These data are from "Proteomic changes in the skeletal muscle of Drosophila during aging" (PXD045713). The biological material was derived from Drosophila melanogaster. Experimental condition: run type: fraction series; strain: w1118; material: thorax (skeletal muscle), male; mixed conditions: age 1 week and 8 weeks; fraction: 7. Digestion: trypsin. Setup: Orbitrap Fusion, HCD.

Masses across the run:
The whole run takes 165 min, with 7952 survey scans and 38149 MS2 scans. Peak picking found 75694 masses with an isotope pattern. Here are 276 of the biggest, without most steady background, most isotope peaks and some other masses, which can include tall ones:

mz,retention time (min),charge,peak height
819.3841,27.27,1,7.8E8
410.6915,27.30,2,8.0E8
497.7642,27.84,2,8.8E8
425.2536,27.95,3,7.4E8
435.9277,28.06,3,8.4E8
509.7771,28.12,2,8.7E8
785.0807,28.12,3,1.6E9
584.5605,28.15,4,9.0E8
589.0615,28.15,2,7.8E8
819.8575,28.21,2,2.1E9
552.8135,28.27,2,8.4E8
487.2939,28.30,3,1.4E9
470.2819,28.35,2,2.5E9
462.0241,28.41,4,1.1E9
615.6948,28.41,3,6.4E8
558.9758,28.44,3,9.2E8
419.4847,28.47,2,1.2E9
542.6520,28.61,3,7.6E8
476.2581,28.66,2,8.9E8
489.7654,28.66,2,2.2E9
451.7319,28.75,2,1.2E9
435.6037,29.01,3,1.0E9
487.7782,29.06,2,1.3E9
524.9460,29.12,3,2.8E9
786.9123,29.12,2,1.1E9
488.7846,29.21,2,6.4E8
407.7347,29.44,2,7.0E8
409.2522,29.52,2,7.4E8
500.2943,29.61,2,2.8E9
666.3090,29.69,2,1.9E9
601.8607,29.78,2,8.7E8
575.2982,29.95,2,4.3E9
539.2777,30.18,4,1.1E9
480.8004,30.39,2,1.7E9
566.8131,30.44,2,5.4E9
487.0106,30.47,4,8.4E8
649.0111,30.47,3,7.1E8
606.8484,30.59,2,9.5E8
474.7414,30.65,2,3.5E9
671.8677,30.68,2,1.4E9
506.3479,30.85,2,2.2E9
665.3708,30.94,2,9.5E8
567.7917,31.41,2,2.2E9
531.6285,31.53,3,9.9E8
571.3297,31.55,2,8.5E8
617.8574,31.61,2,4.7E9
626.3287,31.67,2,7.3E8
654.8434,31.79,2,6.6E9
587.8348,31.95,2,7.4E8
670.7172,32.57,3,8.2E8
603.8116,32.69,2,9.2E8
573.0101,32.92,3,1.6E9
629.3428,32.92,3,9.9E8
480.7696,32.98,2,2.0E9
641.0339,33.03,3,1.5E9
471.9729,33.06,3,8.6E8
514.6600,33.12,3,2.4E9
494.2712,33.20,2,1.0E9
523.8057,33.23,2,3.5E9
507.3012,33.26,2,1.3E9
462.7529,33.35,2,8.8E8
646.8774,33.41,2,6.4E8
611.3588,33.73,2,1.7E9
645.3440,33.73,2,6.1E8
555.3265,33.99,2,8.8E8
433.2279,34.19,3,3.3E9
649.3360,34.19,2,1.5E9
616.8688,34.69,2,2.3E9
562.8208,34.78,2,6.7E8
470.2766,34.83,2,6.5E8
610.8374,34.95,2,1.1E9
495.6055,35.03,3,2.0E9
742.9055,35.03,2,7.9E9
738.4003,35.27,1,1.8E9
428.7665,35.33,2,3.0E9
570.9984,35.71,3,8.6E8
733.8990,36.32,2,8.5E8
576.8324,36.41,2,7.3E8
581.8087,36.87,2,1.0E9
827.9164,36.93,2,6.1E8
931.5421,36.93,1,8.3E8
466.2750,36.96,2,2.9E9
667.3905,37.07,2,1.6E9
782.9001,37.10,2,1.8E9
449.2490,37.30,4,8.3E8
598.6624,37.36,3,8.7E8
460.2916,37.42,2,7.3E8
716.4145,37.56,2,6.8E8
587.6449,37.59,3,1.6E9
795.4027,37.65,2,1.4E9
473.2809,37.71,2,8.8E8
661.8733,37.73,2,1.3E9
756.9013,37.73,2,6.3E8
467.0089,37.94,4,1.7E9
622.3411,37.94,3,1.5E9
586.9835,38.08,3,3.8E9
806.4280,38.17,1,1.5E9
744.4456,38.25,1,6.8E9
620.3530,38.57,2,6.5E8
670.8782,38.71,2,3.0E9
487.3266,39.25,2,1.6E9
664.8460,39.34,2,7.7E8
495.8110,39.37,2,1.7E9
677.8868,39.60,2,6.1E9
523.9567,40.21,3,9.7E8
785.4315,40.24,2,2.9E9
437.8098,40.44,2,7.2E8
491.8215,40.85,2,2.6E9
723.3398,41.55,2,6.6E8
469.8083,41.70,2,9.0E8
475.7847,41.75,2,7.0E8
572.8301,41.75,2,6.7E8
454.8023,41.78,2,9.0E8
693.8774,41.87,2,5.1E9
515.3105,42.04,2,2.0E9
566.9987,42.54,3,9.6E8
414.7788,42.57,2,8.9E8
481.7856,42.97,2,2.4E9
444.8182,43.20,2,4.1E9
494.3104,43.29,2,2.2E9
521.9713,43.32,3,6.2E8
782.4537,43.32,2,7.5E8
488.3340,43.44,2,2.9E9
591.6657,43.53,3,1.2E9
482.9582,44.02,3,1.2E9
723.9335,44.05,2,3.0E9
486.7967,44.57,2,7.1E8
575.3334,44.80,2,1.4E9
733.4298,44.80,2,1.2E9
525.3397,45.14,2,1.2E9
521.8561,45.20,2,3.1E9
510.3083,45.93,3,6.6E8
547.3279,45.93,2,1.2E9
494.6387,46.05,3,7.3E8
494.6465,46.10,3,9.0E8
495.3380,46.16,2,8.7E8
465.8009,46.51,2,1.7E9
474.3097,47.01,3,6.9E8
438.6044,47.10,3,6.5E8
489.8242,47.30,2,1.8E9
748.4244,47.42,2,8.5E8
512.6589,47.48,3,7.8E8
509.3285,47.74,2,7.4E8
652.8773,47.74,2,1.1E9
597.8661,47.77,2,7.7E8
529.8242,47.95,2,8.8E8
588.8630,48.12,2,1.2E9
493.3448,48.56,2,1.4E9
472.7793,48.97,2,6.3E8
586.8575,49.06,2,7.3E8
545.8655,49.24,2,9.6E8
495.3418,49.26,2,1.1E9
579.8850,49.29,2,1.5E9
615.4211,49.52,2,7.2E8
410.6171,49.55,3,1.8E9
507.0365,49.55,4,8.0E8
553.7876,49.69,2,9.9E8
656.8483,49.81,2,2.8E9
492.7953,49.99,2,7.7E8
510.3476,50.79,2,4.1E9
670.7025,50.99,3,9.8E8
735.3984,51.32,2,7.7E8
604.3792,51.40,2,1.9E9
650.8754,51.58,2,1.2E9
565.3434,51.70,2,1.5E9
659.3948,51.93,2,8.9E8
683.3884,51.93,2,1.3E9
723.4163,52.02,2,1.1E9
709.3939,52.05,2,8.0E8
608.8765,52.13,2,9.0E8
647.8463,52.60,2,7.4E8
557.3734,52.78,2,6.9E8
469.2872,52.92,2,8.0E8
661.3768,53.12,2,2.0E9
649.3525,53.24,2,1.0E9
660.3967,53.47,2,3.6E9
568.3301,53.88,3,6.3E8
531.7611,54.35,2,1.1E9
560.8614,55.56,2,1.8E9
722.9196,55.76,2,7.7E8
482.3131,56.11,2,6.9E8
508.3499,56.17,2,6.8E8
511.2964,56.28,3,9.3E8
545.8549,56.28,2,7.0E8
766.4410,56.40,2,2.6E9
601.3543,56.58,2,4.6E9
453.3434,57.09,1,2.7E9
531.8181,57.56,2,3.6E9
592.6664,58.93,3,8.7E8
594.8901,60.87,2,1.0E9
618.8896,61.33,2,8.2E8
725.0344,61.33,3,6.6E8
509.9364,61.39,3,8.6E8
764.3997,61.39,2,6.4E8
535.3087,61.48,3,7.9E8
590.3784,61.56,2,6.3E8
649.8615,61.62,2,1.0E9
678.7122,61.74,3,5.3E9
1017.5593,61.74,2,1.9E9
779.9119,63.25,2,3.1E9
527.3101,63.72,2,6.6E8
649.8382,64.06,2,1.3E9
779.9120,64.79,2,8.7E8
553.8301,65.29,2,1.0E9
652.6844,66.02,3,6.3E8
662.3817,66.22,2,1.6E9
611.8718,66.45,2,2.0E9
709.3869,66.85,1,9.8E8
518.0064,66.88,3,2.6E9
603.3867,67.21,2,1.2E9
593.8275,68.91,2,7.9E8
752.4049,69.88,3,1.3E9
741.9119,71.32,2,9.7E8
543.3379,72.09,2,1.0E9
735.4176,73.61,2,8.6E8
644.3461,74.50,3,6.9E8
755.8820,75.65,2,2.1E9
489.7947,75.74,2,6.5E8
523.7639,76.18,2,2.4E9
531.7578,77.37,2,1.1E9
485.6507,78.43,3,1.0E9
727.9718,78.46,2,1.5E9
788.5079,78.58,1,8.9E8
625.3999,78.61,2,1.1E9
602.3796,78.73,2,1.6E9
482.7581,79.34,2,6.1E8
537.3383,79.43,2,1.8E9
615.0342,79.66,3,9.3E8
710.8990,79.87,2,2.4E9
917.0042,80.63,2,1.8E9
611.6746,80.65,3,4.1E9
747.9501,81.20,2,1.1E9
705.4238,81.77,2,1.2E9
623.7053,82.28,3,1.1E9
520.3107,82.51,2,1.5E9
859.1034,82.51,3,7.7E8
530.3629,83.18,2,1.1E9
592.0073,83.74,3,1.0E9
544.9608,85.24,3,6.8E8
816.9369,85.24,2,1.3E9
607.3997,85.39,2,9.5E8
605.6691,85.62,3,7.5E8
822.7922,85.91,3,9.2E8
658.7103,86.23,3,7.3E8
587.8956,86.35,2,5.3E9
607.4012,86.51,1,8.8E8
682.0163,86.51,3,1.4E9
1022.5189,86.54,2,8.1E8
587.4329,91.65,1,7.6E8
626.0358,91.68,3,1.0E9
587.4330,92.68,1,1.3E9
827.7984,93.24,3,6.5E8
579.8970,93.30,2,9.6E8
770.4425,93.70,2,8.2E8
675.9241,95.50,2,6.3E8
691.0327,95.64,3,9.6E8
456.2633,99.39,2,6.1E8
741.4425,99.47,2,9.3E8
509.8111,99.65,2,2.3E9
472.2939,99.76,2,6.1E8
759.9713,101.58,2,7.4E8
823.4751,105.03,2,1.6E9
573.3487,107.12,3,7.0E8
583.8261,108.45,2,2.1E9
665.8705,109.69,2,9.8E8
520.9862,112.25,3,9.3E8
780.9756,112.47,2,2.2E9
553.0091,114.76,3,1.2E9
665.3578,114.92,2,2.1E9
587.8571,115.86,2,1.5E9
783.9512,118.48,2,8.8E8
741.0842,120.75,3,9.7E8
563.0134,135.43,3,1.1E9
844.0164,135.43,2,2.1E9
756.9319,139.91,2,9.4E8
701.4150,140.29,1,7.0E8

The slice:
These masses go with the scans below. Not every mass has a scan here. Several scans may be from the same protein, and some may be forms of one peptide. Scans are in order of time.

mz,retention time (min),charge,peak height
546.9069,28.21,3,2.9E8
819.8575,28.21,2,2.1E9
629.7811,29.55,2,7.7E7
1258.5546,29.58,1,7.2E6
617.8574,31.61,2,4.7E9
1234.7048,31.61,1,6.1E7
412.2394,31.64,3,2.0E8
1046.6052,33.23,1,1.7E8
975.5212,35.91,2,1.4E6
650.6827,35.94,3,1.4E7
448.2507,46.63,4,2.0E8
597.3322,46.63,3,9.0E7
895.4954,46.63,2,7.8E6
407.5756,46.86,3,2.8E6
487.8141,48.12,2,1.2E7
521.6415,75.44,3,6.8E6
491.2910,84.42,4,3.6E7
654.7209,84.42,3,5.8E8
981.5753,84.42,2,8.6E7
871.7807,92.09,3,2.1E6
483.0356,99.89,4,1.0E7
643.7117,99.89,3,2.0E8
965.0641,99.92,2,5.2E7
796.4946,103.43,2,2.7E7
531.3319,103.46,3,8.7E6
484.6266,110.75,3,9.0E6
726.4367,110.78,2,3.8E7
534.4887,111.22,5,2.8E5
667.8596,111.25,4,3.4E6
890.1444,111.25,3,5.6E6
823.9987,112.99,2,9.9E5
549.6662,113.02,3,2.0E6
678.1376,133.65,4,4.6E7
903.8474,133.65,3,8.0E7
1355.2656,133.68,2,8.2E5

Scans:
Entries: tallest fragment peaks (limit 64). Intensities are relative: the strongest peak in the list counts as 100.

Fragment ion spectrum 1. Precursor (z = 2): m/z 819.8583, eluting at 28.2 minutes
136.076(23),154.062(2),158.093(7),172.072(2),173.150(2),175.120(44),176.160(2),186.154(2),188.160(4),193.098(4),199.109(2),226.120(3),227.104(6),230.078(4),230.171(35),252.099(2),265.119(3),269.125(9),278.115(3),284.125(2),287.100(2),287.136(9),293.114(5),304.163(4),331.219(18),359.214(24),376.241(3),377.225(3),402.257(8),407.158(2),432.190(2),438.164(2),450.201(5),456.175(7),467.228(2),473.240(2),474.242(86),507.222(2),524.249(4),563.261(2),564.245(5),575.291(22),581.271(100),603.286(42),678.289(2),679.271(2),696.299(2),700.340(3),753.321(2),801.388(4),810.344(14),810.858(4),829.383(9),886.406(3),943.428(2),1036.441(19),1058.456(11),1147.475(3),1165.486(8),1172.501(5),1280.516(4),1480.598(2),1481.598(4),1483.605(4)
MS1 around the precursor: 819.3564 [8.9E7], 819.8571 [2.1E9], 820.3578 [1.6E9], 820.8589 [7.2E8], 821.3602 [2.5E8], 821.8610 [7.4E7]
Ions assigned:
  175.120 y1 +R
  304.163 y2 +E
  467.228 y3 +Y
  524.249 y4 +G
  581.271 y5 +G
  696.299 y6 +D
  753.321 y7 +G
  810.344 y8 +G
  1036.441 y10 +PE
  1165.486 y11 +E
  1280.516 y12 +D
  359.214 b1 +[+229.1629]-E
  474.242 b2 +D
  603.286 b3 +E
  700.340 b4 +P
  829.383 b5 +E
  886.406 b6 +G
  943.428 b7 +G
  1058.456 b8 +D
  1172.501 b10 +GG
  158.093 y1-NH3
  287.136 y2-NH3
  450.201 y3-NH3
  507.222 y4-NH3
  563.261 y5-H2O
  564.245 y5-NH3
  678.289 y6-H2O
  679.271 y6-NH3
  1147.475 y11-H2O
  331.219 a1
  575.291 a3
  801.388 a5
  810.858 parent-H2O++
  199.109 int(EP-CO)
  227.104 int(EP)
  230.078 int(GGD)
  265.119 int(YE-CO)
  278.115 int(GGY)
  284.125 int(PEG)
  287.100 int(GGDG)
  293.114 int(YE)
  407.158 int(GGYE)
  456.175 int(PEGGD)
  136.076 immonium Y
  230.171 cleaved tag
ID: [+229.1629]-EDEPEGGDGGYER
Probability correct: 0.99
Source protein: Stretchin-Mlck, isoform R (Strn-Mlck, A1ZA73)

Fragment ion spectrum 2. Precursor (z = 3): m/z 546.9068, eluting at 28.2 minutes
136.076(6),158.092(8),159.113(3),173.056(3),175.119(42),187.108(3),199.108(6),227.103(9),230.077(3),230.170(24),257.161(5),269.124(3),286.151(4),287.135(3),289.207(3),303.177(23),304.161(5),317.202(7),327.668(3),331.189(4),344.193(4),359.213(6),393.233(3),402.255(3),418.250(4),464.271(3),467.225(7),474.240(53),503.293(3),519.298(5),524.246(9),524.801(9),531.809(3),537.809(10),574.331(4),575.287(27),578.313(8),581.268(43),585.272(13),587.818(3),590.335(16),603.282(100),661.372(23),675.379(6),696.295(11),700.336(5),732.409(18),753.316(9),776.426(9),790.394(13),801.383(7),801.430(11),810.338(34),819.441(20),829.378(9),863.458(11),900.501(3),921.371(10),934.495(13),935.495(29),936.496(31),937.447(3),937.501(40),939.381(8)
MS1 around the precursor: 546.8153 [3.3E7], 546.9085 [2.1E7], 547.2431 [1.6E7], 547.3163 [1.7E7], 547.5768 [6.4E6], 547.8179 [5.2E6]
Same neutral mass as scan 1, in a different charge state and at about the same time. Shared peaks include that scan's y1, y2, y3, y4, y5, y6, y7 and y8.
Ions assigned:
  175.119 y1 +R
  304.161 y2 +E
  467.225 y3 +Y
  524.246 y4 +G
  581.268 y5 +G
  696.295 y6 +D
  753.316 y7 +G
  810.338 y8 +G
  939.381 y9 +E
  359.213 b1 +[+229.1629]-E
  474.240 b2 +D
  603.282 b3 +E
  700.336 b4 +P
  829.378 b5 +E
  158.092 y1-NH3
  286.151 y2-H2O
  287.135 y2-NH3
  921.371 y9-H2O
  585.272 b3-H2O
  575.287 a3
  801.383 a5
  173.056 int(GD)
  199.108 int(EP-CO)
  227.103 int(EP)
  230.077 int(GGD)
  136.076 immonium Y
  230.170 cleaved tag
ID: [+229.1629]-EDEPEGGDGGYER
Probability correct: 0.99
Source protein: Stretchin-Mlck, isoform R (Strn-Mlck, A1ZA73)

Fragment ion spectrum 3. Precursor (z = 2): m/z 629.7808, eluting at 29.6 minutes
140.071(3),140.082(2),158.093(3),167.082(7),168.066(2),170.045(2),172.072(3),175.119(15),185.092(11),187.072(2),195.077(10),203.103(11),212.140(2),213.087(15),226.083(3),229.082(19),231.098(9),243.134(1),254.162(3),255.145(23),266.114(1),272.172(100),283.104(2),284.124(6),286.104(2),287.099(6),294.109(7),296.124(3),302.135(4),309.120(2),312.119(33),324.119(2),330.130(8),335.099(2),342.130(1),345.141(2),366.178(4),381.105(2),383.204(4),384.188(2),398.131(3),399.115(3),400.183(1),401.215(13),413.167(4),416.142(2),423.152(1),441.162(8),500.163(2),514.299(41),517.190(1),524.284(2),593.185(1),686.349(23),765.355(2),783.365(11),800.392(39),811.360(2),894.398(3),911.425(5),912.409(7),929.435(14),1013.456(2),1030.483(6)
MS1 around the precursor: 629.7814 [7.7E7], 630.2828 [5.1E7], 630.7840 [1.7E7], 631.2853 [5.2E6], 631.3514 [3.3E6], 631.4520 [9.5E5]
Ions assigned:
  175.119 y1 +R
  272.172 y2 +P
  401.215 y3 +E
  514.299 y4 +I
  686.349 y6 +GD
  800.392 y7 +N
  929.435 y8 +E
  1030.483 y9 +T
  229.082 b2 +[+42.0106]-GE
  330.130 b3 +T
  158.093 y1-NH3
  254.162 y2-H2O
  255.145 y2-NH3
  383.204 y3-H2O
  384.188 y3-NH3
  783.365 y7-NH3
  911.425 y8-H2O
  912.409 y8-NH3
  1013.456 y9-NH3
  312.119 b3-H2O
  441.162 b4-H2O
  302.135 a3
  172.072 int(NG)
  203.103 int(ET-CO)
  213.087 int(ET-H2O)
  231.098 int(ET)
  243.134 int(IE)
  287.099 int(NGD)
  345.141 int(TEN)
  400.183 int(NGDI)
  416.142 int(ENGD)
ID: [+42.0106]-GETENGDIEPR
Probability correct: 0.99
Source protein: Stretchin-Mlck, isoform R (Strn-Mlck, A1ZA73)

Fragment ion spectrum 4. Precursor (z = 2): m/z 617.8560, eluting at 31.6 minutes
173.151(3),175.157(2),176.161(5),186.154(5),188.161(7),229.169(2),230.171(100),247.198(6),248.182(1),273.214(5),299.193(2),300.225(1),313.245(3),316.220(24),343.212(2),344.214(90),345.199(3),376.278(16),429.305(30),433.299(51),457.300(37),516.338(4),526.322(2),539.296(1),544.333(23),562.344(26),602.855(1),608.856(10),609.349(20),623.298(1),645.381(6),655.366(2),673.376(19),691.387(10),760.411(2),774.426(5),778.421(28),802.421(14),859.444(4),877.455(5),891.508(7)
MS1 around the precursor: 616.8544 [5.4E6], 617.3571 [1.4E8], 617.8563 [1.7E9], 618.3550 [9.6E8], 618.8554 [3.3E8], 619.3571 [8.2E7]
Ions assigned:
  376.278 y1 +K[+229.1629]
  433.299 y2 +G
  562.344 y3 +E
  691.387 y4 +E
  778.421 y5 +S
  891.508 y6 +L
  344.214 b1 +[+229.1629]-N
  457.300 b2 +L
  544.333 b3 +S
  673.376 b4 +E
  802.421 b5 +E
  859.444 b6 +G
  760.411 y5-H2O
  526.322 b3-H2O
  655.366 b4-H2O
  316.220 a1
  429.305 a2
  516.338 a3
  645.381 a4
  774.426 a5
  608.856 parent-H2O++
  609.349 parent-NH3++
  230.171 cleaved tag
ID: [+229.1629]-NLSEEGK[+229.1629]
Probability correct: 0.90
Next best: [+229.1629]-NISEEGK[+229.1629] (0.10)
The I/L forms fit the peaks equally well.
Source protein: Stretchin-Mlck, isoform R (Strn-Mlck, A1ZA73)

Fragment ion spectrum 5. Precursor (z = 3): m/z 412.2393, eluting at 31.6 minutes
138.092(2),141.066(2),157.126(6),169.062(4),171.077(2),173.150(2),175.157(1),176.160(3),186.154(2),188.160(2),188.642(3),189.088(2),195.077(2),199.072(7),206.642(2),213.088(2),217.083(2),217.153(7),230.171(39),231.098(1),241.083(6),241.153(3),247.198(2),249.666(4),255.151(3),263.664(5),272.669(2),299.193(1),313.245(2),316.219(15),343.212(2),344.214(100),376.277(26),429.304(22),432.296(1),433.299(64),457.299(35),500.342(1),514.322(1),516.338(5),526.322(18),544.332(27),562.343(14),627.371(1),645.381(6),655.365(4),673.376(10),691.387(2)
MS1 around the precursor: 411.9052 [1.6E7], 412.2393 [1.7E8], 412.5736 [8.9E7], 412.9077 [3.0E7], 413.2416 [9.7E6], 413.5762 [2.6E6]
Same neutral mass as scan 4, in a different charge state and at about the same time. Recurring here: that scan's b1, b2, b3, b4, y1, y2, y3 and y4.
Ions assigned:
  376.277 y1 +K[+229.1629]
  188.642 y1++
  433.299 y2 +G
  217.153 y2++
  562.343 y3 +E
  691.387 y4 +E
  344.214 b1 +[+229.1629]-N
  457.299 b2 +L
  544.332 b3 +S
  673.376 b4 +E
  272.669 y3-H2O++
  526.322 b3-H2O
  655.365 b4-H2O
  316.219 a1
  429.304 a2
  516.338 a3
  645.381 a4
  189.088 int(SE-CO)
  199.072 int(SE-H2O)
  217.083 int(SE)
  230.171 cleaved tag
ID: [+229.1629]-NLSEEGK[+229.1629]
Probability correct: 0.85
Next best: [+229.1629]-NISEEGK[+229.1629] (0.10)
The I/L forms fit the peaks equally well.
Source protein: Stretchin-Mlck, isoform R (Strn-Mlck, A1ZA73)

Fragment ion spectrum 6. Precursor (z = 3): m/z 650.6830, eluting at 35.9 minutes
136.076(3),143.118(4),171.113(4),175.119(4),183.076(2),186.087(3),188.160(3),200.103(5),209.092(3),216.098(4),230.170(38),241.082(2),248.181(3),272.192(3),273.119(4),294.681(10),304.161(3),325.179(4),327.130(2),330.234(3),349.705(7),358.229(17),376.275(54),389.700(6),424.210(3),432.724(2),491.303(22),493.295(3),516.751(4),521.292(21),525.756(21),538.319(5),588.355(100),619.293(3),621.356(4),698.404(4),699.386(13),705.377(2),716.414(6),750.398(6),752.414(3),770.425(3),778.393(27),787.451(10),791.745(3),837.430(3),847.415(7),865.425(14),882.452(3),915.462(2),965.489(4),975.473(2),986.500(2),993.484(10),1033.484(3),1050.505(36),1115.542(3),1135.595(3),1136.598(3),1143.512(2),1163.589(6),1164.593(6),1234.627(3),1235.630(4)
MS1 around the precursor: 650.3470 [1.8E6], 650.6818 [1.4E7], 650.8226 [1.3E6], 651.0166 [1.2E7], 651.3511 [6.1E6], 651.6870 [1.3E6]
Ions assigned:
  376.275 y1 +K[+229.1629]
  491.303 y2 +D
  588.355 y3 +P
  294.681 y3++
  716.414 y4 +Q
  787.451 y5 +A
  358.229 b1 +[+229.1629]-Q
  521.292 b2 +Y
  778.393 b4 +QE
  865.425 b5 +S
  993.484 b6 +Q
  1050.505 b7 +G
  1163.589 b8 +L
  1234.627 b9 +A
  698.404 y4-H2O
  699.386 y4-NH3
  349.705 y4-H2O++
  770.425 y5-NH3
  847.415 b5-H2O
  975.473 b6-H2O
  1033.484 b7-NH3
  330.234 a1
  493.295 a2
  621.356 a3
  750.398 a4
  837.430 a5
  965.489 a6
  1135.595 a8
  143.118 int(GL-CO)
  171.113 int(GL)
  186.087 int(QG)
  200.103 int(AQ)
  216.098 int(SQ)
  273.119 int(SQG)
  136.076 immonium Y
  230.170 cleaved tag
  1136.598 a8 iso1
  1164.593 b8 iso1
  1235.630 b9 iso1
ID: [+229.1629]-QYQESQGLAQPDK[+229.1629]
Probability correct: 0.99
Source protein: Elongation factor G, mitochondrial (mEFG1, Q9VM33)

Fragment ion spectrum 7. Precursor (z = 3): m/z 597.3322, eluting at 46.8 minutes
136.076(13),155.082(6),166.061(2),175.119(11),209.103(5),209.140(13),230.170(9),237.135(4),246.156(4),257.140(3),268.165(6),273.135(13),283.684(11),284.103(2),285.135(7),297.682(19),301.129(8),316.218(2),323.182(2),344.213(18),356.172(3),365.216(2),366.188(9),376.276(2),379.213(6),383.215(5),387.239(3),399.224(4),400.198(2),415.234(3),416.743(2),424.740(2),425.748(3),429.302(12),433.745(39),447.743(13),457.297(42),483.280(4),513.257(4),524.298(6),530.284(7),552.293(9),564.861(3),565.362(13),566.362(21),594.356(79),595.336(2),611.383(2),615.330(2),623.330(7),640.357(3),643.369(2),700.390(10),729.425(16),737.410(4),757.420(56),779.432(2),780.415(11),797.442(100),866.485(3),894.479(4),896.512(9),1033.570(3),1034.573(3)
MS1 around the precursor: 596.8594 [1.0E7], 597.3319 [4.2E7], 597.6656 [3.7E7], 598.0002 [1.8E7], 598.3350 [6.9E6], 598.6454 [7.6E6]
Ions assigned:
  175.119 y1 +R
  246.156 y2 +A
  383.215 y3 +H
  530.284 y4 +F
  643.369 y5 +I
  700.390 y6 +G
  797.442 y7 +P
  399.224 y7++
  896.512 y8 +V
  1033.570 y9 +H
  344.213 b1 +[+229.1629]-N
  457.297 b2 +L
  594.356 b3 +H
  297.682 b3++
  757.420 b4 +Y
  379.213 b4++
  894.479 b5 +H
  447.743 b5++
  366.188 y3-NH3
  513.257 y4-NH3
  780.415 y7-NH3
  316.218 a1
  429.302 a2
  566.362 a3
  729.425 a4
  866.485 a5
  155.082 int(PG)
  209.103 int(HA)
  209.140 int(HV-CO)
  237.135 int(HV)
  257.140 int(FH-CO)
  268.165 int(PGI)
  273.135 int(HY-CO)
  285.135 int(FH)
  301.129 int(HY)
  356.172 int(FHA)
  400.198 int(YHV)
  415.234 int(PGIF)
  552.293 int(PGIFH)
  623.330 int(PGIFHA)
  136.076 immonium Y
  230.170 cleaved tag
  1034.573 y9 iso1
ID: [+229.1629]-NLHYHVPGIFHAR
Probability correct: 0.99
Source protein: Stretchin-Mlck, isoform R (Strn-Mlck, A1ZA73)

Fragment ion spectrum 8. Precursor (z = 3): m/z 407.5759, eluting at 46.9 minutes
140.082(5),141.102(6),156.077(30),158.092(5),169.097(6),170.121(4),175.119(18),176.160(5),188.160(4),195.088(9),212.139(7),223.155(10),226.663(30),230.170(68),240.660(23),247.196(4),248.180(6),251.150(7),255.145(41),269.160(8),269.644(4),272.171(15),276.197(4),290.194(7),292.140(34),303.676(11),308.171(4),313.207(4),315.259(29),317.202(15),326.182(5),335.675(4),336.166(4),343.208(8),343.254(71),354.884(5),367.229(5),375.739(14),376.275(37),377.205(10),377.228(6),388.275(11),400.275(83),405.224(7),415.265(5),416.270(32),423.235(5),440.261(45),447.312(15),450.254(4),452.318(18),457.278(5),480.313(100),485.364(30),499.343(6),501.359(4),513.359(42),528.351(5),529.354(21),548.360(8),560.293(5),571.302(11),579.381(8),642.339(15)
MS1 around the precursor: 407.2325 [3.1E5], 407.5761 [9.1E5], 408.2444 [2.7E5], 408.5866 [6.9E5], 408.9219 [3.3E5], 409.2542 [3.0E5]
Ions assigned:
  175.119 y1 +R
  272.171 y2 +P
  343.208 y3 +A
  440.261 y4 +P
  571.302 y5 +M
  642.339 y6 +A
  343.254 b1 +[+229.1629]-L
  480.313 b2 +H
  240.660 b2++
  579.381 b3 +V
  290.194 b3++
  158.092 y1-NH3
  255.145 y2-NH3
  326.182 y3-NH3
  423.235 y4-NH3
  315.259 a1
  452.318 a2
  308.171 int(HVA)
  230.170 cleaved tag
ID: [+229.1629]-LHVAMPAPR
Probability correct: 0.99
Source protein: Nucleolar GTP-binding protein 1 (Non1, Q9V411)

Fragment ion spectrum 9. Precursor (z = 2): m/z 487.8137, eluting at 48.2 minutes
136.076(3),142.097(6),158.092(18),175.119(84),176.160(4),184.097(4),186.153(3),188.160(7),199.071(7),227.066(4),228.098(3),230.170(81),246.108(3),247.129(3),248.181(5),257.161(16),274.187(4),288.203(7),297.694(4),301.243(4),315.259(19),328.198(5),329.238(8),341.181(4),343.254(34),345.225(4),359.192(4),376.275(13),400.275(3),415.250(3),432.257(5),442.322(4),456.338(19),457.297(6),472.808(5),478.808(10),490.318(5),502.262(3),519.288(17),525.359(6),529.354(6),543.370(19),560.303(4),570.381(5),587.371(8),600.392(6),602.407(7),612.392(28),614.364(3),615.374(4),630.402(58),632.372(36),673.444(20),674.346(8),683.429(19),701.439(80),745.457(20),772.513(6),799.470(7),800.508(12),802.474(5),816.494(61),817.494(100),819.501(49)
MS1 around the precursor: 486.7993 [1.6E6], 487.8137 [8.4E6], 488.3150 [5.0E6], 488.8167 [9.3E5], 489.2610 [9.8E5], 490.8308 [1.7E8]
Ions assigned:
  175.119 y1 +R
  274.187 y2 +V
  345.225 y3 +A
  432.257 y4 +S
  519.288 y5 +S
  632.372 y6 +L
  343.254 b1 +[+229.1629]-L
  456.338 b2 +L
  543.370 b3 +S
  630.402 b4 +S
  701.439 b5 +A
  800.508 b6 +V
  158.092 y1-NH3
  257.161 y2-NH3
  328.198 y3-NH3
  502.262 y5-NH3
  614.364 y6-H2O
  525.359 b3-H2O
  612.392 b4-H2O
  683.429 b5-H2O
  315.259 a1
  602.407 a4
  673.444 a5
  772.513 a6
  478.808 parent-H2O++
  228.098 int(SSA-H2O)
  246.108 int(SSA)
  359.192 int(LSSA)
  230.170 cleaved tag
ID: [+229.1629]-LLSSAVR
Probability correct: 0.75
Next best: [+229.1629]-LISSAVR (0.20)
The I/L forms fit the peaks equally well.
Source protein: Protein ecdysoneless (ecd, Q9W032)

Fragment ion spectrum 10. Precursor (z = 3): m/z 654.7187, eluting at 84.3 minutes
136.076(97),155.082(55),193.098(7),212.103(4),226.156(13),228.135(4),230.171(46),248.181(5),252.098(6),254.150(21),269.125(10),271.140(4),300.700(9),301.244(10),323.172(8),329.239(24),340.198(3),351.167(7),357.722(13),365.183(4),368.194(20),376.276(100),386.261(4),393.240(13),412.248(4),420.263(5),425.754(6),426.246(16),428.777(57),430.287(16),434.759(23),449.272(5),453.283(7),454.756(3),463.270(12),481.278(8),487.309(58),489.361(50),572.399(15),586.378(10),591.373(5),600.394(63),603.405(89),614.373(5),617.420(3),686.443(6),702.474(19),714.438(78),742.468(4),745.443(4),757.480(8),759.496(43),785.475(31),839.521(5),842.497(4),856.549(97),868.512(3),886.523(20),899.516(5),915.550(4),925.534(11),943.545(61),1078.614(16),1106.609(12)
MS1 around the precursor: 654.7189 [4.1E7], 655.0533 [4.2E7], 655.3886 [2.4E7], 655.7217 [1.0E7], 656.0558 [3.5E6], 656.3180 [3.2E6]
Ions assigned:
  376.276 y1 +K[+229.1629]
  489.361 y2 +L
  603.405 y3 +N
  702.474 y4 +V
  759.496 y5 +G
  856.549 y6 +P
  428.777 y6++
  329.239 b1 +[+229.1629]-V
  430.287 b2 +T
  487.309 b3 +G
  600.394 b4 +L
  714.438 b5 +N
  785.475 b6 +A
  886.523 b7 +T
  943.545 b8 +G
  1106.609 b9 +Y
  586.378 y3-NH3
  742.468 y5-NH3
  839.521 y6-NH3
  420.263 y6-NH3++
  868.512 b7-H2O
  925.534 b8-H2O
  301.244 a1
  572.399 a4
  686.443 a5
  757.480 a6
  915.550 a8
  1078.614 a9
  155.082 int(PG)
  228.135 int(LN)
  254.150 int(PGV)
  271.140 int(GVN)
  368.194 int(PGVN)
  481.278 int(PGVNL)
  136.076 immonium Y
  230.171 cleaved tag
ID: [+229.1629]-VTGLNATGYPGVNLK[+229.1629]
Probability correct: 0.99
Source protein: Regucalcin (regucalcin-RD, C6TP78)

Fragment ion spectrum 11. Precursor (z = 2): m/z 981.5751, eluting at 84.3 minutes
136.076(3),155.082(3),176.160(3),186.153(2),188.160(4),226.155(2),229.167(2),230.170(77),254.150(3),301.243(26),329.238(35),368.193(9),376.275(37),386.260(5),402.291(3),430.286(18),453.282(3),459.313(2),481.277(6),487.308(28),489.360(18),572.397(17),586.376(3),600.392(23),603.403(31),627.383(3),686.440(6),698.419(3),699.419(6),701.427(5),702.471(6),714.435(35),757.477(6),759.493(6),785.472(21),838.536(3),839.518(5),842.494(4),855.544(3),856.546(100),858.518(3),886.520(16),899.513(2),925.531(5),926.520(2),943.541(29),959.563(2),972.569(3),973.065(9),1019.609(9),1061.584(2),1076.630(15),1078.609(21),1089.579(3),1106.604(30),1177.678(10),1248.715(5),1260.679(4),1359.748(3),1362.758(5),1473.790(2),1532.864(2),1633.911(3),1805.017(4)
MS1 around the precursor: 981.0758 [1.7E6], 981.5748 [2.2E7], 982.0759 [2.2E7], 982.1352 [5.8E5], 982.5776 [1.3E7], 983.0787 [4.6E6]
Same neutral mass as scan 10, at another charge and at about the same time. The peaks in common include that scan's b8, b9, y1, y2, y3, y4, y5 and y6.
Ions assigned:
  376.275 y1 +K[+229.1629]
  489.360 y2 +L
  603.403 y3 +N
  702.471 y4 +V
  759.493 y5 +G
  856.546 y6 +P
  1019.609 y7 +Y
  1076.630 y8 +G
  1177.678 y9 +T
  1248.715 y10 +A
  1362.758 y11 +N
  1532.864 y13 +GL
  1633.911 y14 +T
  329.238 b1 +[+229.1629]-V
  430.286 b2 +T
  487.308 b3 +G
  600.392 b4 +L
  714.435 b5 +N
  785.472 b6 +A
  886.520 b7 +T
  943.541 b8 +G
  1106.604 b9 +Y
  1260.679 b11 +PG
  1359.748 b12 +V
  1473.790 b13 +N
  586.376 y3-NH3
  839.518 y6-NH3
  925.531 b8-H2O
  926.520 b8-NH3
  1089.579 b9-NH3
  301.243 a1
  402.291 a2
  459.313 a3
  572.397 a4
  686.440 a5
  757.477 a6
  1078.609 a9
  972.569 parent-H2O++
  973.065 parent-NH3++
  155.082 int(PG)
  254.150 int(PGV)
  368.193 int(PGVN)
  481.277 int(PGVNL)
  136.076 immonium Y
  230.170 cleaved tag
ID: [+229.1629]-VTGLNATGYPGVNLK[+229.1629]
Probability correct: 0.99
Source protein: Regucalcin (regucalcin-RD, C6TP78)

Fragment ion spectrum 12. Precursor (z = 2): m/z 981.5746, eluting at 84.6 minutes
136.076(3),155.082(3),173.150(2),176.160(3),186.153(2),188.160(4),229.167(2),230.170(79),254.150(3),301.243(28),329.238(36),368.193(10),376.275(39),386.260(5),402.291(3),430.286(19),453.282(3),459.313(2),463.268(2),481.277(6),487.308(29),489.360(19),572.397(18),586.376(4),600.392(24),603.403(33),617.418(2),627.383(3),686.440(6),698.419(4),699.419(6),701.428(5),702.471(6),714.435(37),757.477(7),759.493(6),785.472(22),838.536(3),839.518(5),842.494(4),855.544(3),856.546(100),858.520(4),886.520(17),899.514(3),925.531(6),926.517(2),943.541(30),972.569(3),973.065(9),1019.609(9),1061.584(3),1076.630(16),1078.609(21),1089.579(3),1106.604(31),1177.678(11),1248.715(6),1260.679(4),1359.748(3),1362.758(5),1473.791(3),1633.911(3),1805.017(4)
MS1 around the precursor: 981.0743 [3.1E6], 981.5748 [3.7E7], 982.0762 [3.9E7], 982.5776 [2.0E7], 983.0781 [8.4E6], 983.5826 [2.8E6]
Same neutral mass as scan 10, at another charge and at about the same time. Shared peaks include that scan's b8, b9, y1, y2, y3, y4, y5 and y6.
Ions assigned:
  376.275 y1 +K[+229.1629]
  489.360 y2 +L
  603.403 y3 +N
  702.471 y4 +V
  759.493 y5 +G
  856.546 y6 +P
  1019.609 y7 +Y
  1076.630 y8 +G
  1177.678 y9 +T
  1248.715 y10 +A
  1362.758 y11 +N
  1633.911 y14 +TGL
  329.238 b1 +[+229.1629]-V
  430.286 b2 +T
  487.308 b3 +G
  600.392 b4 +L
  714.435 b5 +N
  785.472 b6 +A
  886.520 b7 +T
  943.541 b8 +G
  1106.604 b9 +Y
  1260.679 b11 +PG
  1359.748 b12 +V
  1473.791 b13 +N
  586.376 y3-NH3
  839.518 y6-NH3
  925.531 b8-H2O
  926.517 b8-NH3
  1089.579 b9-NH3
  301.243 a1
  402.291 a2
  459.313 a3
  572.397 a4
  686.440 a5
  757.477 a6
  858.520 a7
  1078.609 a9
  972.569 parent-H2O++
  973.065 parent-NH3++
  155.082 int(PG)
  254.150 int(PGV)
  368.193 int(PGVN)
  481.277 int(PGVNL)
  136.076 immonium Y
  230.170 cleaved tag
ID: [+229.1629]-VTGLNATGYPGVNLK[+229.1629]
Probability correct: 0.99
Source protein: Regucalcin (regucalcin-RD, C6TP78)

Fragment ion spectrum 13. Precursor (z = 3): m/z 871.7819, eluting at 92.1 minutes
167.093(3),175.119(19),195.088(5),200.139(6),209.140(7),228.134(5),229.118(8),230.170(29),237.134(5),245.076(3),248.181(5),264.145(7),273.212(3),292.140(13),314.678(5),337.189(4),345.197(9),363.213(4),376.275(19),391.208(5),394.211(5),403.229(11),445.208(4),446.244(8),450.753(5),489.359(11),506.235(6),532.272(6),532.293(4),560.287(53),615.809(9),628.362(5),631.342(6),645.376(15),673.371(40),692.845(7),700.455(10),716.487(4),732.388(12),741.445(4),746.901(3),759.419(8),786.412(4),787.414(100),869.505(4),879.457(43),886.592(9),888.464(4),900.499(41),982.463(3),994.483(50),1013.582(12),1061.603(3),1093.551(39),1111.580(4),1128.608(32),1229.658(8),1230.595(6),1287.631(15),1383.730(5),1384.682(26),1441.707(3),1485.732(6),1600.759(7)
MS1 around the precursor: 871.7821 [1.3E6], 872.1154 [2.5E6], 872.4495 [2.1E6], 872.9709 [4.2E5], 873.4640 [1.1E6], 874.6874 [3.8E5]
Ions assigned:
  175.119 y1 +R
  403.229 y3 +VE
  532.272 y4 +E
  631.342 y5 +V
  732.388 y6 +T
  879.457 y7 +F
  994.483 y8 +D
  1093.551 y9 +V
  615.809 y10++ +H
  1287.631 y11 +G
  1384.682 y12 +P
  692.845 y12++
  1485.732 y13 +T
  1600.759 y14 +D
  345.197 b1 +[+229.1629]-D
  446.244 b2 +T
  560.287 b3 +N
  673.371 b4 +I
  787.414 b5 +N
  900.499 b6 +I
  1013.582 b7 +I
  1128.608 b8 +D
  1229.658 b9 +T
  1383.730 b11 +PG
  1111.580 b8-NH3
  532.293 a3
  645.376 a4
  759.419 a5
  167.093 int(GH-CO)
  195.088 int(GH)
  200.139 int(NI-CO)
  209.140 int(HV-CO)
  228.134 int(NI)
  229.118 int(ID)
  237.134 int(HV)
  292.140 int(PGH)
  391.208 int(PGHV)
  506.235 int(PGHVD)
  230.170 cleaved tag
ID: [+229.1629]-DTNINIIDTPGHVDFTVEVER
Probability correct: 0.99
Source protein: Elongation factor G, mitochondrial (mEFG1, Q9VM33)

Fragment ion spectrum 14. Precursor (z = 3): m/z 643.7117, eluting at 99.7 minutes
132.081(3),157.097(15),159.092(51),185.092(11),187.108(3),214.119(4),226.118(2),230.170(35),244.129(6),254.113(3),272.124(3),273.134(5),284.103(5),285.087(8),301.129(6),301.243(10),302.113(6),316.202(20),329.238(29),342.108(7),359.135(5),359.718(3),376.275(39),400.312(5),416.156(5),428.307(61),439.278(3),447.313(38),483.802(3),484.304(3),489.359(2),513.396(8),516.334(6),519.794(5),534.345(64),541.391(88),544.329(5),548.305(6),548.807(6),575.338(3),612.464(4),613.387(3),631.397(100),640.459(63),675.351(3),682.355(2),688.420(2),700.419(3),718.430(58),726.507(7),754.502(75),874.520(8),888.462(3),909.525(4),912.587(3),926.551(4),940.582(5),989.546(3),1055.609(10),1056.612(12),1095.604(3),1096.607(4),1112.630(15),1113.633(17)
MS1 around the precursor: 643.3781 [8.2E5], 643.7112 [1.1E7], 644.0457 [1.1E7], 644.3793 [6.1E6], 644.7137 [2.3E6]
Ions assigned:
  376.275 y1 +K[+229.1629]
  447.313 y2 +A
  534.345 y3 +S
  631.397 y4 +P
  316.202 y4++
  718.430 y5 +S
  359.718 y5++
  874.520 y7 +GV
  989.546 y8 +D
  329.238 b1 +[+229.1629]-V
  428.307 b2 +V
  541.391 b3 +I
  640.459 b4 +V
  754.502 b5 +N
  940.582 b6 +W
  1055.609 b7 +D
  1112.630 b8 +G
  516.334 y3-H2O
  613.387 y4-H2O
  700.419 y5-H2O
  1095.604 b8-NH3
  301.243 a1
  400.312 a2
  513.396 a3
  612.464 a4
  726.507 a5
  912.587 a6
  157.097 int(GV)
  185.092 int(SP)
  187.108 int(VS)
  214.119 int(VN)
  226.118 int(GVS-H2O)
  244.129 int(GVS)
  272.124 int(DGV)
  273.134 int(NW-CO)
  301.129 int(NW)
  302.113 int(WD)
  359.135 int(WDG)
  416.156 int(NWD)
  159.092 immonium W
  230.170 cleaved tag
  1056.612 b7 iso1
  1113.633 b8 iso1
ID: [+229.1629]-VVIVNWDGVSPSAK[+229.1629]
Probability correct: 0.99
Source protein: Regucalcin (regucalcin-RD, C6TP78)

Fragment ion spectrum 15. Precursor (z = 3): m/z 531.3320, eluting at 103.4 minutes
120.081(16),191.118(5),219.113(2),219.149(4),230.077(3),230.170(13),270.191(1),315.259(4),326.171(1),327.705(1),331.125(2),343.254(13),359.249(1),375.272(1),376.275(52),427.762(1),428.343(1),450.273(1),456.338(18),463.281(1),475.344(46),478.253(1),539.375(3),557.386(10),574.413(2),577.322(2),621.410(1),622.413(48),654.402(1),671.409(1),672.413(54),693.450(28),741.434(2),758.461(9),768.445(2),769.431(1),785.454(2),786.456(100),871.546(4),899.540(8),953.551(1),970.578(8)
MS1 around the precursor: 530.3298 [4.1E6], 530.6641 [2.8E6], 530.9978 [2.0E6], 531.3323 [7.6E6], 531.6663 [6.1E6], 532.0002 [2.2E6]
Ions assigned:
  376.275 y1 +K[+229.1629]
  475.344 y2 +V
  622.413 y3 +F
  693.450 y4 +A
  343.254 b1 +[+229.1629]-I
  456.338 b2 +I
  557.386 b3 +T
  672.413 b4 +D
  786.456 b5 +N
  899.540 b6 +I
  970.578 b7 +A
  359.249 y1-NH3
  539.375 b3-H2O
  654.402 b4-H2O
  768.445 b5-H2O
  769.431 b5-NH3
  953.551 b7-NH3
  315.259 a1
  428.343 a2
  758.461 a5
  871.546 a6
  191.118 int(AF-CO)
  219.113 int(AF)
  230.077 int(DN)
  331.125 int(TDN)
  120.081 immonium F
  230.170 cleaved tag
ID: [+229.1629]-IITDNIAFVK[+229.1629]
Probability correct: 0.99
Source protein: Nucleolar protein 58 (nop5, Q9VM69)

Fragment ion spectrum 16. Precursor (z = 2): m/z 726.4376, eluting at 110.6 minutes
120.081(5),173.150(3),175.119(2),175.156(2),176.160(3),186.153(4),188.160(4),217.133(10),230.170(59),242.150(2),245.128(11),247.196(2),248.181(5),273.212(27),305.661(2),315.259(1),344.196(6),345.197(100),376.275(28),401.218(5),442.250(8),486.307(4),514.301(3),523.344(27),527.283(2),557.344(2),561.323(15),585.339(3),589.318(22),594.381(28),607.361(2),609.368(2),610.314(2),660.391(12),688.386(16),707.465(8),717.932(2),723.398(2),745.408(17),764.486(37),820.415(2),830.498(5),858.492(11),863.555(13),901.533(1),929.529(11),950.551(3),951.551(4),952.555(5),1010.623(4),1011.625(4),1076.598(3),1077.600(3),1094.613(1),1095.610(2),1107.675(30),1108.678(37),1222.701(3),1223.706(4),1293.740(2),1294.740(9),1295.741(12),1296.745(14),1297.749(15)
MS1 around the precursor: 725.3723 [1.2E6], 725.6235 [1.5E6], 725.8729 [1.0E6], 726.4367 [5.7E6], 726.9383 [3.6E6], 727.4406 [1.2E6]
Ions assigned:
  376.275 y1 +K[+229.1629]
  523.344 y2 +F
  594.381 y3 +A
  707.465 y4 +L
  764.486 y5 +G
  863.555 y6 +V
  1010.623 y7 +F
  1107.675 y8 +P
  345.197 b1 +[+229.1629]-D
  442.250 b2 +P
  589.318 b3 +F
  688.386 b4 +V
  745.408 b5 +G
  858.492 b6 +L
  929.529 b7 +A
  1076.598 b8 +F
  561.323 a3
  660.391 a4
  830.498 a6
  901.533 a7
  217.133 int(PF-CO)
  242.150 int(GLA)
  245.128 int(PF)
  344.196 int(PFV)
  401.218 int(PFVG)
  514.301 int(PFVGL)
  585.339 int(PFVGLA)
  120.081 immonium F
  230.170 cleaved tag
  1011.625 y7 iso1
  1077.600 b8 iso1
  1108.678 y8 iso1
ID: [+229.1629]-DPFVGLAFK[+229.1629]
Probability correct: 0.99
Source protein: Elongation factor G, mitochondrial (mEFG1, Q9VM33)

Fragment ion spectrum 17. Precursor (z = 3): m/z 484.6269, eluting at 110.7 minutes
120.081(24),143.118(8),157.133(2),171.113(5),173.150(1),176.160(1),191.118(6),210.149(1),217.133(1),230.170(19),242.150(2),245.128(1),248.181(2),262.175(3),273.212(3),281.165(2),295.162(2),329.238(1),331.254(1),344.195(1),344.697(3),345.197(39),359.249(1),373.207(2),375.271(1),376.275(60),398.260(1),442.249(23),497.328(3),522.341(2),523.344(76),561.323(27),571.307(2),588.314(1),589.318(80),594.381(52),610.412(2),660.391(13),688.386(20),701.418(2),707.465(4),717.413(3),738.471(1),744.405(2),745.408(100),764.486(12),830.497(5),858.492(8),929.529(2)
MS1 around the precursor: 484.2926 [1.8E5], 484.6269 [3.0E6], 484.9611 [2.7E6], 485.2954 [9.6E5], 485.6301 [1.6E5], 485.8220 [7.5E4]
Same neutral mass as scan 16, in a different charge state and at about the same time. Shared peaks include that scan's b5, b6, b7, y1, y2, y3, y4 and y5.
Ions assigned:
  376.275 y1 +K[+229.1629]
  523.344 y2 +F
  262.175 y2++
  594.381 y3 +A
  707.465 y4 +L
  764.486 y5 +G
  345.197 b1 +[+229.1629]-D
  442.249 b2 +P
  589.318 b3 +F
  688.386 b4 +V
  745.408 b5 +G
  858.492 b6 +L
  929.529 b7 +A
  359.249 y1-NH3
  571.307 b3-H2O
  561.323 a3
  660.391 a4
  717.413 a5
  830.497 a6
  143.118 int(GL-CO)
  171.113 int(GL)
  217.133 int(PF-CO)
  242.150 int(GLA)
  245.128 int(PF)
  344.195 int(PFV)
  120.081 immonium F
  230.170 cleaved tag
ID: [+229.1629]-DPFVGLAFK[+229.1629]
Probability correct: 0.99
Source protein: Elongation factor G, mitochondrial (mEFG1, Q9VM33)

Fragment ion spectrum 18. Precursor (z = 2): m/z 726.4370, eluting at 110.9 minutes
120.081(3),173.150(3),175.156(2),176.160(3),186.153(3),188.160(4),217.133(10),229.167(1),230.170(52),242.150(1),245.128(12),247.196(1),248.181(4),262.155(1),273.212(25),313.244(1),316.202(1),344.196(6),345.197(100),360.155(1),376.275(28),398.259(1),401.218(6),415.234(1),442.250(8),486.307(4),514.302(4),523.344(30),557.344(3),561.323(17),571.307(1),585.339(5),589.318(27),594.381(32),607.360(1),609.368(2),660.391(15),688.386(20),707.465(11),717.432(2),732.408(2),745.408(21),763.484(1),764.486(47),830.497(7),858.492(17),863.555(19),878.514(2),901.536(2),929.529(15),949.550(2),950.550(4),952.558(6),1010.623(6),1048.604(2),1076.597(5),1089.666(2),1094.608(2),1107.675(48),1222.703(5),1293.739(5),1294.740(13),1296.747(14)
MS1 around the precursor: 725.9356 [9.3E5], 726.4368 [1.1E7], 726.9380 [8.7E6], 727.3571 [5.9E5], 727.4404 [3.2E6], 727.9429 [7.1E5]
The same neutral mass as scan 17, at another charge and at about the same time. Recurring here: that scan's b5, b6, b7, y1, y2, y3, y4 and y5.
Ions assigned:
  376.275 y1 +K[+229.1629]
  523.344 y2 +F
  594.381 y3 +A
  707.465 y4 +L
  764.486 y5 +G
  863.555 y6 +V
  1010.623 y7 +F
  1107.675 y8 +P
  345.197 b1 +[+229.1629]-D
  442.250 b2 +P
  589.318 b3 +F
  688.386 b4 +V
  745.408 b5 +G
  858.492 b6 +L
  929.529 b7 +A
  1076.597 b8 +F
  571.307 b3-H2O
  561.323 a3
  660.391 a4
  830.497 a6
  901.536 a7
  1048.604 a8
  717.432 parent-H2O++
  217.133 int(PF-CO)
  242.150 int(GLA)
  245.128 int(PF)
  344.196 int(PFV)
  401.218 int(PFVG)
  514.302 int(PFVGL)
  585.339 int(PFVGLA)
  120.081 immonium F
  230.170 cleaved tag
ID: [+229.1629]-DPFVGLAFK[+229.1629]
Probability correct: 0.99
Source protein: Elongation factor G, mitochondrial (mEFG1, Q9VM33)

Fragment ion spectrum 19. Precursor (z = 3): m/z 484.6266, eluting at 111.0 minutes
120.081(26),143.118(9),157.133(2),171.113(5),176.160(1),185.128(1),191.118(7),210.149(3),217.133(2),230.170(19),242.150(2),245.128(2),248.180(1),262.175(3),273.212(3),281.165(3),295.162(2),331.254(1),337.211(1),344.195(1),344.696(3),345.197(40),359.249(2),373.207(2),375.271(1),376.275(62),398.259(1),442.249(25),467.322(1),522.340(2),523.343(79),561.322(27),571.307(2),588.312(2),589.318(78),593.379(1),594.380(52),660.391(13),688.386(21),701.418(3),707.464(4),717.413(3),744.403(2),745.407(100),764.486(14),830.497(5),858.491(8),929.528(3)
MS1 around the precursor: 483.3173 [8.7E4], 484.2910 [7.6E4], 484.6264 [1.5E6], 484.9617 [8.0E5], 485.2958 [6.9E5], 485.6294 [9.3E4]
Same precursor as scan 17 and at about the same time. Recurring here: scan 17's b6, b7, y1, y2, y2++, y3, y4 and y5.
Ions assigned:
  376.275 y1 +K[+229.1629]
  523.343 y2 +F
  262.175 y2++
  594.380 y3 +A
  707.464 y4 +L
  764.486 y5 +G
  345.197 b1 +[+229.1629]-D
  442.249 b2 +P
  589.318 b3 +F
  688.386 b4 +V
  745.407 b5 +G
  858.491 b6 +L
  929.528 b7 +A
  359.249 y1-NH3
  571.307 b3-H2O
  561.322 a3
  660.391 a4
  717.413 a5
  830.497 a6
  143.118 int(GL-CO)
  157.133 int(LA-CO)
  171.113 int(GL)
  185.128 int(LA)
  217.133 int(PF-CO)
  242.150 int(GLA)
  245.128 int(PF)
  344.195 int(PFV)
  120.081 immonium F
  230.170 cleaved tag
ID: [+229.1629]-DPFVGLAFK[+229.1629]
Probability correct: 0.99
Source protein: Elongation factor G, mitochondrial (mEFG1, Q9VM33)

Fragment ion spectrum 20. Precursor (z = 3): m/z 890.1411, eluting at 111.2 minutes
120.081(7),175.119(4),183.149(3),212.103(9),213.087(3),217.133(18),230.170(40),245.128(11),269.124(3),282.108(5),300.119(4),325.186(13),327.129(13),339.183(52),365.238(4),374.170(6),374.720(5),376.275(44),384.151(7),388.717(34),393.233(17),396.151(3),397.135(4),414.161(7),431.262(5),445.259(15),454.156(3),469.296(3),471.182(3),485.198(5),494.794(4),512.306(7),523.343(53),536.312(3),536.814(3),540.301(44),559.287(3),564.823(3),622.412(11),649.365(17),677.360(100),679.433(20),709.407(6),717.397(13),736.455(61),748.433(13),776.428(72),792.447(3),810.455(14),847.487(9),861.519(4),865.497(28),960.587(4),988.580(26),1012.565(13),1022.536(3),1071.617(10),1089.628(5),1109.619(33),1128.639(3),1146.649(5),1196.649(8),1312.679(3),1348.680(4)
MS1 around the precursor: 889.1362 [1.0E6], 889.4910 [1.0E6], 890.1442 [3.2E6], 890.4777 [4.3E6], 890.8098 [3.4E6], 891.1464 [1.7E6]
Ions assigned:
  376.275 y1 +K[+229.1629]
  523.343 y2 +F
  622.412 y3 +V
  679.433 y4 +G
  736.455 y5 +G
  865.497 y6 +E
  1012.565 y7 +F
  1109.619 y8 +P
  1196.649 y9 +S
  393.233 b1 +[+229.1629]-Y
  540.301 b2 +F
  677.360 b3 +H
  339.183 b3++
  776.428 b4 +V
  388.717 b4++
  445.259 b5++ +I
  988.580 b6 +V
  494.794 b6++
  1089.628 b7 +T
  1146.649 b8 +G
  847.487 y6-H2O
  1071.617 b7-H2O
  536.312 b7-H2O++
  1128.639 b8-H2O
  564.823 b8-H2O++
  365.238 a1
  512.306 a2
  649.365 a3
  748.433 a4
  960.587 a6
  212.103 int(PN)
  217.133 int(PF-CO)
  245.128 int(PF)
  269.124 int(GPN)
  282.108 int(DSP-H2O)
  300.119 int(DSP)
  327.129 int(PND)
  374.170 int(PFE)
  384.151 int(GPND)
  414.161 int(PNDS)
  120.081 immonium F
  230.170 cleaved tag
  536.814 b7-H2O++ iso1
ID: [+229.1629]-YFHVIVTGPNDSPFEGGVFK[+229.1629]
Probability correct: 0.99
Source protein: Ubiquitin-conjugating enzyme E2 N (ben, P35128)

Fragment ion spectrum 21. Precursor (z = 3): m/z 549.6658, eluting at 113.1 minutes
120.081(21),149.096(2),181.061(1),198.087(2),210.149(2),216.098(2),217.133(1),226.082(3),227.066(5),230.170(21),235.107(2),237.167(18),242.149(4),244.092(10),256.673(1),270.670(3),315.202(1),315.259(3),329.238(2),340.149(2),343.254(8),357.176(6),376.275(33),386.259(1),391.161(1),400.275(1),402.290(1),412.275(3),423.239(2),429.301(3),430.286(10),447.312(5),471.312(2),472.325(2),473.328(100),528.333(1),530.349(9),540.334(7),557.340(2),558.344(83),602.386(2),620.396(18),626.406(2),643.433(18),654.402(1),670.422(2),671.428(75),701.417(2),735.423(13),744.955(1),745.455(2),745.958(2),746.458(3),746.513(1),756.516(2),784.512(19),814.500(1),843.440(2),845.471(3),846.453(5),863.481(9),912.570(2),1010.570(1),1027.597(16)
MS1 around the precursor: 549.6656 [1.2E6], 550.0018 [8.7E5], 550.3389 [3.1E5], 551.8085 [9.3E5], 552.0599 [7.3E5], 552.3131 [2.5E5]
Ions assigned:
  376.275 y1 +K[+229.1629]
  473.328 y2 +P
  237.167 y2++
  620.396 y3 +F
  735.423 y4 +D
  863.481 y5 +Q
  343.254 b1 +[+229.1629]-L
  430.286 b2 +S
  558.344 b3 +Q
  671.428 b4 +I
  784.512 b5 +I
  912.570 b6 +Q
  1027.597 b7 +D
  602.386 y3-H2O
  845.471 y5-H2O
  846.453 y5-NH3
  423.239 y5-H2O++
  412.275 b2-H2O
  540.334 b3-H2O
  654.402 b4-NH3
  1010.570 b7-NH3
  315.259 a1
  402.290 a2
  530.349 a3
  643.433 a4
  756.516 a5
  198.087 int(SQ-H2O)
  216.098 int(SQ)
  242.149 int(QI)
  244.092 int(QD)
  357.176 int(IQD)
  391.161 int(QDF)
  120.081 immonium F
  230.170 cleaved tag
ID: [+229.1629]-LSQIIQDFPK[+229.1629]
Probability correct: 0.99
Source protein: Nucleolar GTP-binding protein 1 (Non1, Q9V411)

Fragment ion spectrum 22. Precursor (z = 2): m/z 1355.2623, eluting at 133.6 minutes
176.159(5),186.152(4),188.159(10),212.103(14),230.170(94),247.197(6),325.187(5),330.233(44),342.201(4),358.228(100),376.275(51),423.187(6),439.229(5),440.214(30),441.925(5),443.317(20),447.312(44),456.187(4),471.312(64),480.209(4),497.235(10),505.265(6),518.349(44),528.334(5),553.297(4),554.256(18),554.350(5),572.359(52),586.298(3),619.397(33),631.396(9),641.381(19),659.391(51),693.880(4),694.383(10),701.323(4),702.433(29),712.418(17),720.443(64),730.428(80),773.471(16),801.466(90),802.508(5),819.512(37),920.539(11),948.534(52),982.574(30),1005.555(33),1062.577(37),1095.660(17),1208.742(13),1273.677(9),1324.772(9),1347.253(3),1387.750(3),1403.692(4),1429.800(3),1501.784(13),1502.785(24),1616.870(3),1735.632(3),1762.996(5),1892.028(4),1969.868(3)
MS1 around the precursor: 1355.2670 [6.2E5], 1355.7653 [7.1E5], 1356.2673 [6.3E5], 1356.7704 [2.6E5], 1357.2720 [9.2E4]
Ions assigned:
  376.275 y1 +K[+229.1629]
  447.312 y2 +A
  518.349 y3 +A
  619.397 y4 +T
  720.443 y5 +T
  819.512 y6 +V
  982.574 y7 +Y
  1095.660 y8 +L
  1208.742 y9 +I
  358.228 b1 +[+229.1629]-Q
  471.312 b2 +I
  572.359 b3 +T
  659.391 b4 +S
  730.428 b5 +A
  801.466 b6 +A
  948.534 b7 +F
  1005.555 b8 +G
  1062.577 b9 +G
  1273.677 b11 +PN
  1501.784 b13 +LD
  702.433 y5-H2O
  1892.028 y16-NH3
  554.350 b3-H2O
  641.381 b4-H2O
  712.418 b5-H2O
  330.233 a1
  443.317 a2
  631.396 a4
  773.471 a6
  920.539 a7
  212.103 int(PN)
  325.187 int(PNL)
  342.201 int(LDI)
  440.214 int(PNLD)
  505.265 int(DILY)
  553.297 int(PNLDI)
  230.170 cleaved tag
ID: [+229.1629]-QITSAAFGGPNLDILYVTTAAK[+229.1629]
Probability correct: 0.99
Source protein: Regucalcin (regucalcin-RD, C6TP78)

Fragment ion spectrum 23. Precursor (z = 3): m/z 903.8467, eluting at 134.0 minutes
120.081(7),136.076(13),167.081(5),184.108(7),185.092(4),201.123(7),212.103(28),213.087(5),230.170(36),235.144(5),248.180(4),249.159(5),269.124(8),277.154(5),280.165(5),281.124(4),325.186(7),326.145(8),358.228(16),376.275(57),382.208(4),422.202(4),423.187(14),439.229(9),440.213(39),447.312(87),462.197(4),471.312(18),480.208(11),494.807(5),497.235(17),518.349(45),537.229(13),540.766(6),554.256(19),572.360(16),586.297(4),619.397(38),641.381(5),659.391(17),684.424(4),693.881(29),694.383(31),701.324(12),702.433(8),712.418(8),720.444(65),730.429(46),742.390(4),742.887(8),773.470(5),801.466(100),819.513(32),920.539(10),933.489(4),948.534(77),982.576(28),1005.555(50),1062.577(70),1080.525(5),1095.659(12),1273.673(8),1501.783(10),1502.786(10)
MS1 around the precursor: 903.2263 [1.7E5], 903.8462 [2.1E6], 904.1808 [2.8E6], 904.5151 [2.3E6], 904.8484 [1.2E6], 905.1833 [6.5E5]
Same neutral mass as scan 22, in a different charge state and at about the same time. Shared peaks include scan 22's y1, y2, y3, y4, y5, y6, y7 and y8.
Ions assigned:
  376.275 y1 +K[+229.1629]
  447.312 y2 +A
  518.349 y3 +A
  619.397 y4 +T
  720.444 y5 +T
  819.513 y6 +V
  982.576 y7 +Y
  1095.659 y8 +L
  358.228 b1 +[+229.1629]-Q
  471.312 b2 +I
  572.360 b3 +T
  659.391 b4 +S
  730.429 b5 +A
  801.466 b6 +A
  948.534 b7 +F
  1005.555 b8 +G
  1062.577 b9 +G
  1273.673 b11 +PN
  1501.783 b13 +LD
  702.433 y5-H2O
  641.381 b4-H2O
  712.418 b5-H2O
  773.470 a6
  920.539 a7
  184.108 int(PN-CO)
  201.123 int(VT)
  212.103 int(PN)
  249.159 int(LY-CO)
  269.124 int(GPN)
  277.154 int(LY)
  325.186 int(PNL)
  326.145 int(GGPN)
  382.208 int(GPNL)
  440.213 int(PNLD)
  120.081 immonium F
  136.076 immonium Y
  230.170 cleaved tag
  1502.786 b13 iso1
ID: [+229.1629]-QITSAAFGGPNLDILYVTTAAK[+229.1629]
Probability correct: 0.99
Source protein: Regucalcin (regucalcin-RD, C6TP78)

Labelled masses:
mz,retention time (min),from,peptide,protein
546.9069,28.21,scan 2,[+229.1629]-EDEPEGGDGGYER,Strn-Mlck
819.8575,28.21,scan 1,[+229.1629]-EDEPEGGDGGYER,Strn-Mlck
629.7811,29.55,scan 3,[+42.0106]-GETENGDIEPR,Strn-Mlck
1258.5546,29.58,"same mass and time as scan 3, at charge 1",[+42.0106]-GETENGDIEPR,Strn-Mlck
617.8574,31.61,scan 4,[+229.1629]-NLSEEGK[+229.1629],Strn-Mlck
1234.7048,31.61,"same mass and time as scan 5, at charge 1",[+229.1629]-NLSEEGK[+229.1629],Strn-Mlck
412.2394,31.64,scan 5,[+229.1629]-NLSEEGK[+229.1629],Strn-Mlck
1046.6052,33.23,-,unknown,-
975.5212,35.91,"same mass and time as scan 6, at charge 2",[+229.1629]-QYQESQGLAQPDK[+229.1629],mEFG1
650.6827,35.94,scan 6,[+229.1629]-QYQESQGLAQPDK[+229.1629],mEFG1
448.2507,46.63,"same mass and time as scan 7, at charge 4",[+229.1629]-NLHYHVPGIFHAR,Strn-Mlck
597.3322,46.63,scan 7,[+229.1629]-NLHYHVPGIFHAR,Strn-Mlck
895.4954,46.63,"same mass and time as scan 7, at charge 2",[+229.1629]-NLHYHVPGIFHAR,Strn-Mlck
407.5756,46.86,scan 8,[+229.1629]-LHVAMPAPR,Non1
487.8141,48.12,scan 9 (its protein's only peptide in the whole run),[+229.1629]-LLSSAVR (I or L uncertain),ecd (rests on one peptide)
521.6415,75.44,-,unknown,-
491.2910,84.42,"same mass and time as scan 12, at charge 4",[+229.1629]-VTGLNATGYPGVNLK[+229.1629],regucalcin-RD
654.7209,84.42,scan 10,[+229.1629]-VTGLNATGYPGVNLK[+229.1629],regucalcin-RD
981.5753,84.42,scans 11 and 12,[+229.1629]-VTGLNATGYPGVNLK[+229.1629],regucalcin-RD
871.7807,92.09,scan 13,[+229.1629]-DTNINIIDTPGHVDFTVEVER,mEFG1
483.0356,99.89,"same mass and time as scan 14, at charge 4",[+229.1629]-VVIVNWDGVSPSAK[+229.1629],regucalcin-RD
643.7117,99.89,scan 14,[+229.1629]-VVIVNWDGVSPSAK[+229.1629],regucalcin-RD
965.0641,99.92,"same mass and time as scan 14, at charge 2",[+229.1629]-VVIVNWDGVSPSAK[+229.1629],regucalcin-RD
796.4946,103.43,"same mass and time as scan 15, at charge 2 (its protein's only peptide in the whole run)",[+229.1629]-IITDNIAFVK[+229.1629],nop5 (rests on one peptide)
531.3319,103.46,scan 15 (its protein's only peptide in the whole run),[+229.1629]-IITDNIAFVK[+229.1629],nop5 (rests on one peptide)
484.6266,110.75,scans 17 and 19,[+229.1629]-DPFVGLAFK[+229.1629],mEFG1
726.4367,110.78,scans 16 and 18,[+229.1629]-DPFVGLAFK[+229.1629],mEFG1
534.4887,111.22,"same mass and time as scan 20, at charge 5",[+229.1629]-YFHVIVTGPNDSPFEGGVFK[+229.1629],ben
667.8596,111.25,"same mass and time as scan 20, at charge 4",[+229.1629]-YFHVIVTGPNDSPFEGGVFK[+229.1629],ben
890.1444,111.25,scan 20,[+229.1629]-YFHVIVTGPNDSPFEGGVFK[+229.1629],ben
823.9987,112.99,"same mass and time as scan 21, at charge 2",[+229.1629]-LSQIIQDFPK[+229.1629],Non1
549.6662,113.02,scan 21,[+229.1629]-LSQIIQDFPK[+229.1629],Non1
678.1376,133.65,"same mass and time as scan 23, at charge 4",[+229.1629]-QITSAAFGGPNLDILYVTTAAK[+229.1629],regucalcin-RD
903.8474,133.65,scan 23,[+229.1629]-QITSAAFGGPNLDILYVTTAAK[+229.1629],regucalcin-RD
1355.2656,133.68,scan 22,[+229.1629]-QITSAAFGGPNLDILYVTTAAK[+229.1629],regucalcin-RD

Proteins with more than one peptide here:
- Scans 1, 2, 3, 4, 5 and 7: 4 peptides of Stretchin-Mlck, isoform R (Strn-Mlck, A1ZA73). These scans cover residues 2-12, 647-659, 762-768 and 944-956 of its 1918 residues.
- Scans 6, 13, 16, 17, 18 and 19: 3 peptides of Elongation factor G, mitochondrial (mEFG1, Q9VM33). These scans cover residues 109-129, 345-353 and 728-740 of its 745 residues.
- Scans 8 and 21: 2 peptides of Nucleolar GTP-binding protein 1 (Non1, Q9V411). These scans cover residues 62-71 and 361-369 of its 652 residues.
- Scans 10, 11, 12, 14, 22 and 23: 3 peptides of Regucalcin (regucalcin-RD, C6TP78). These scans cover residues 101-114, 275-296 and 309-323 of its 324 residues.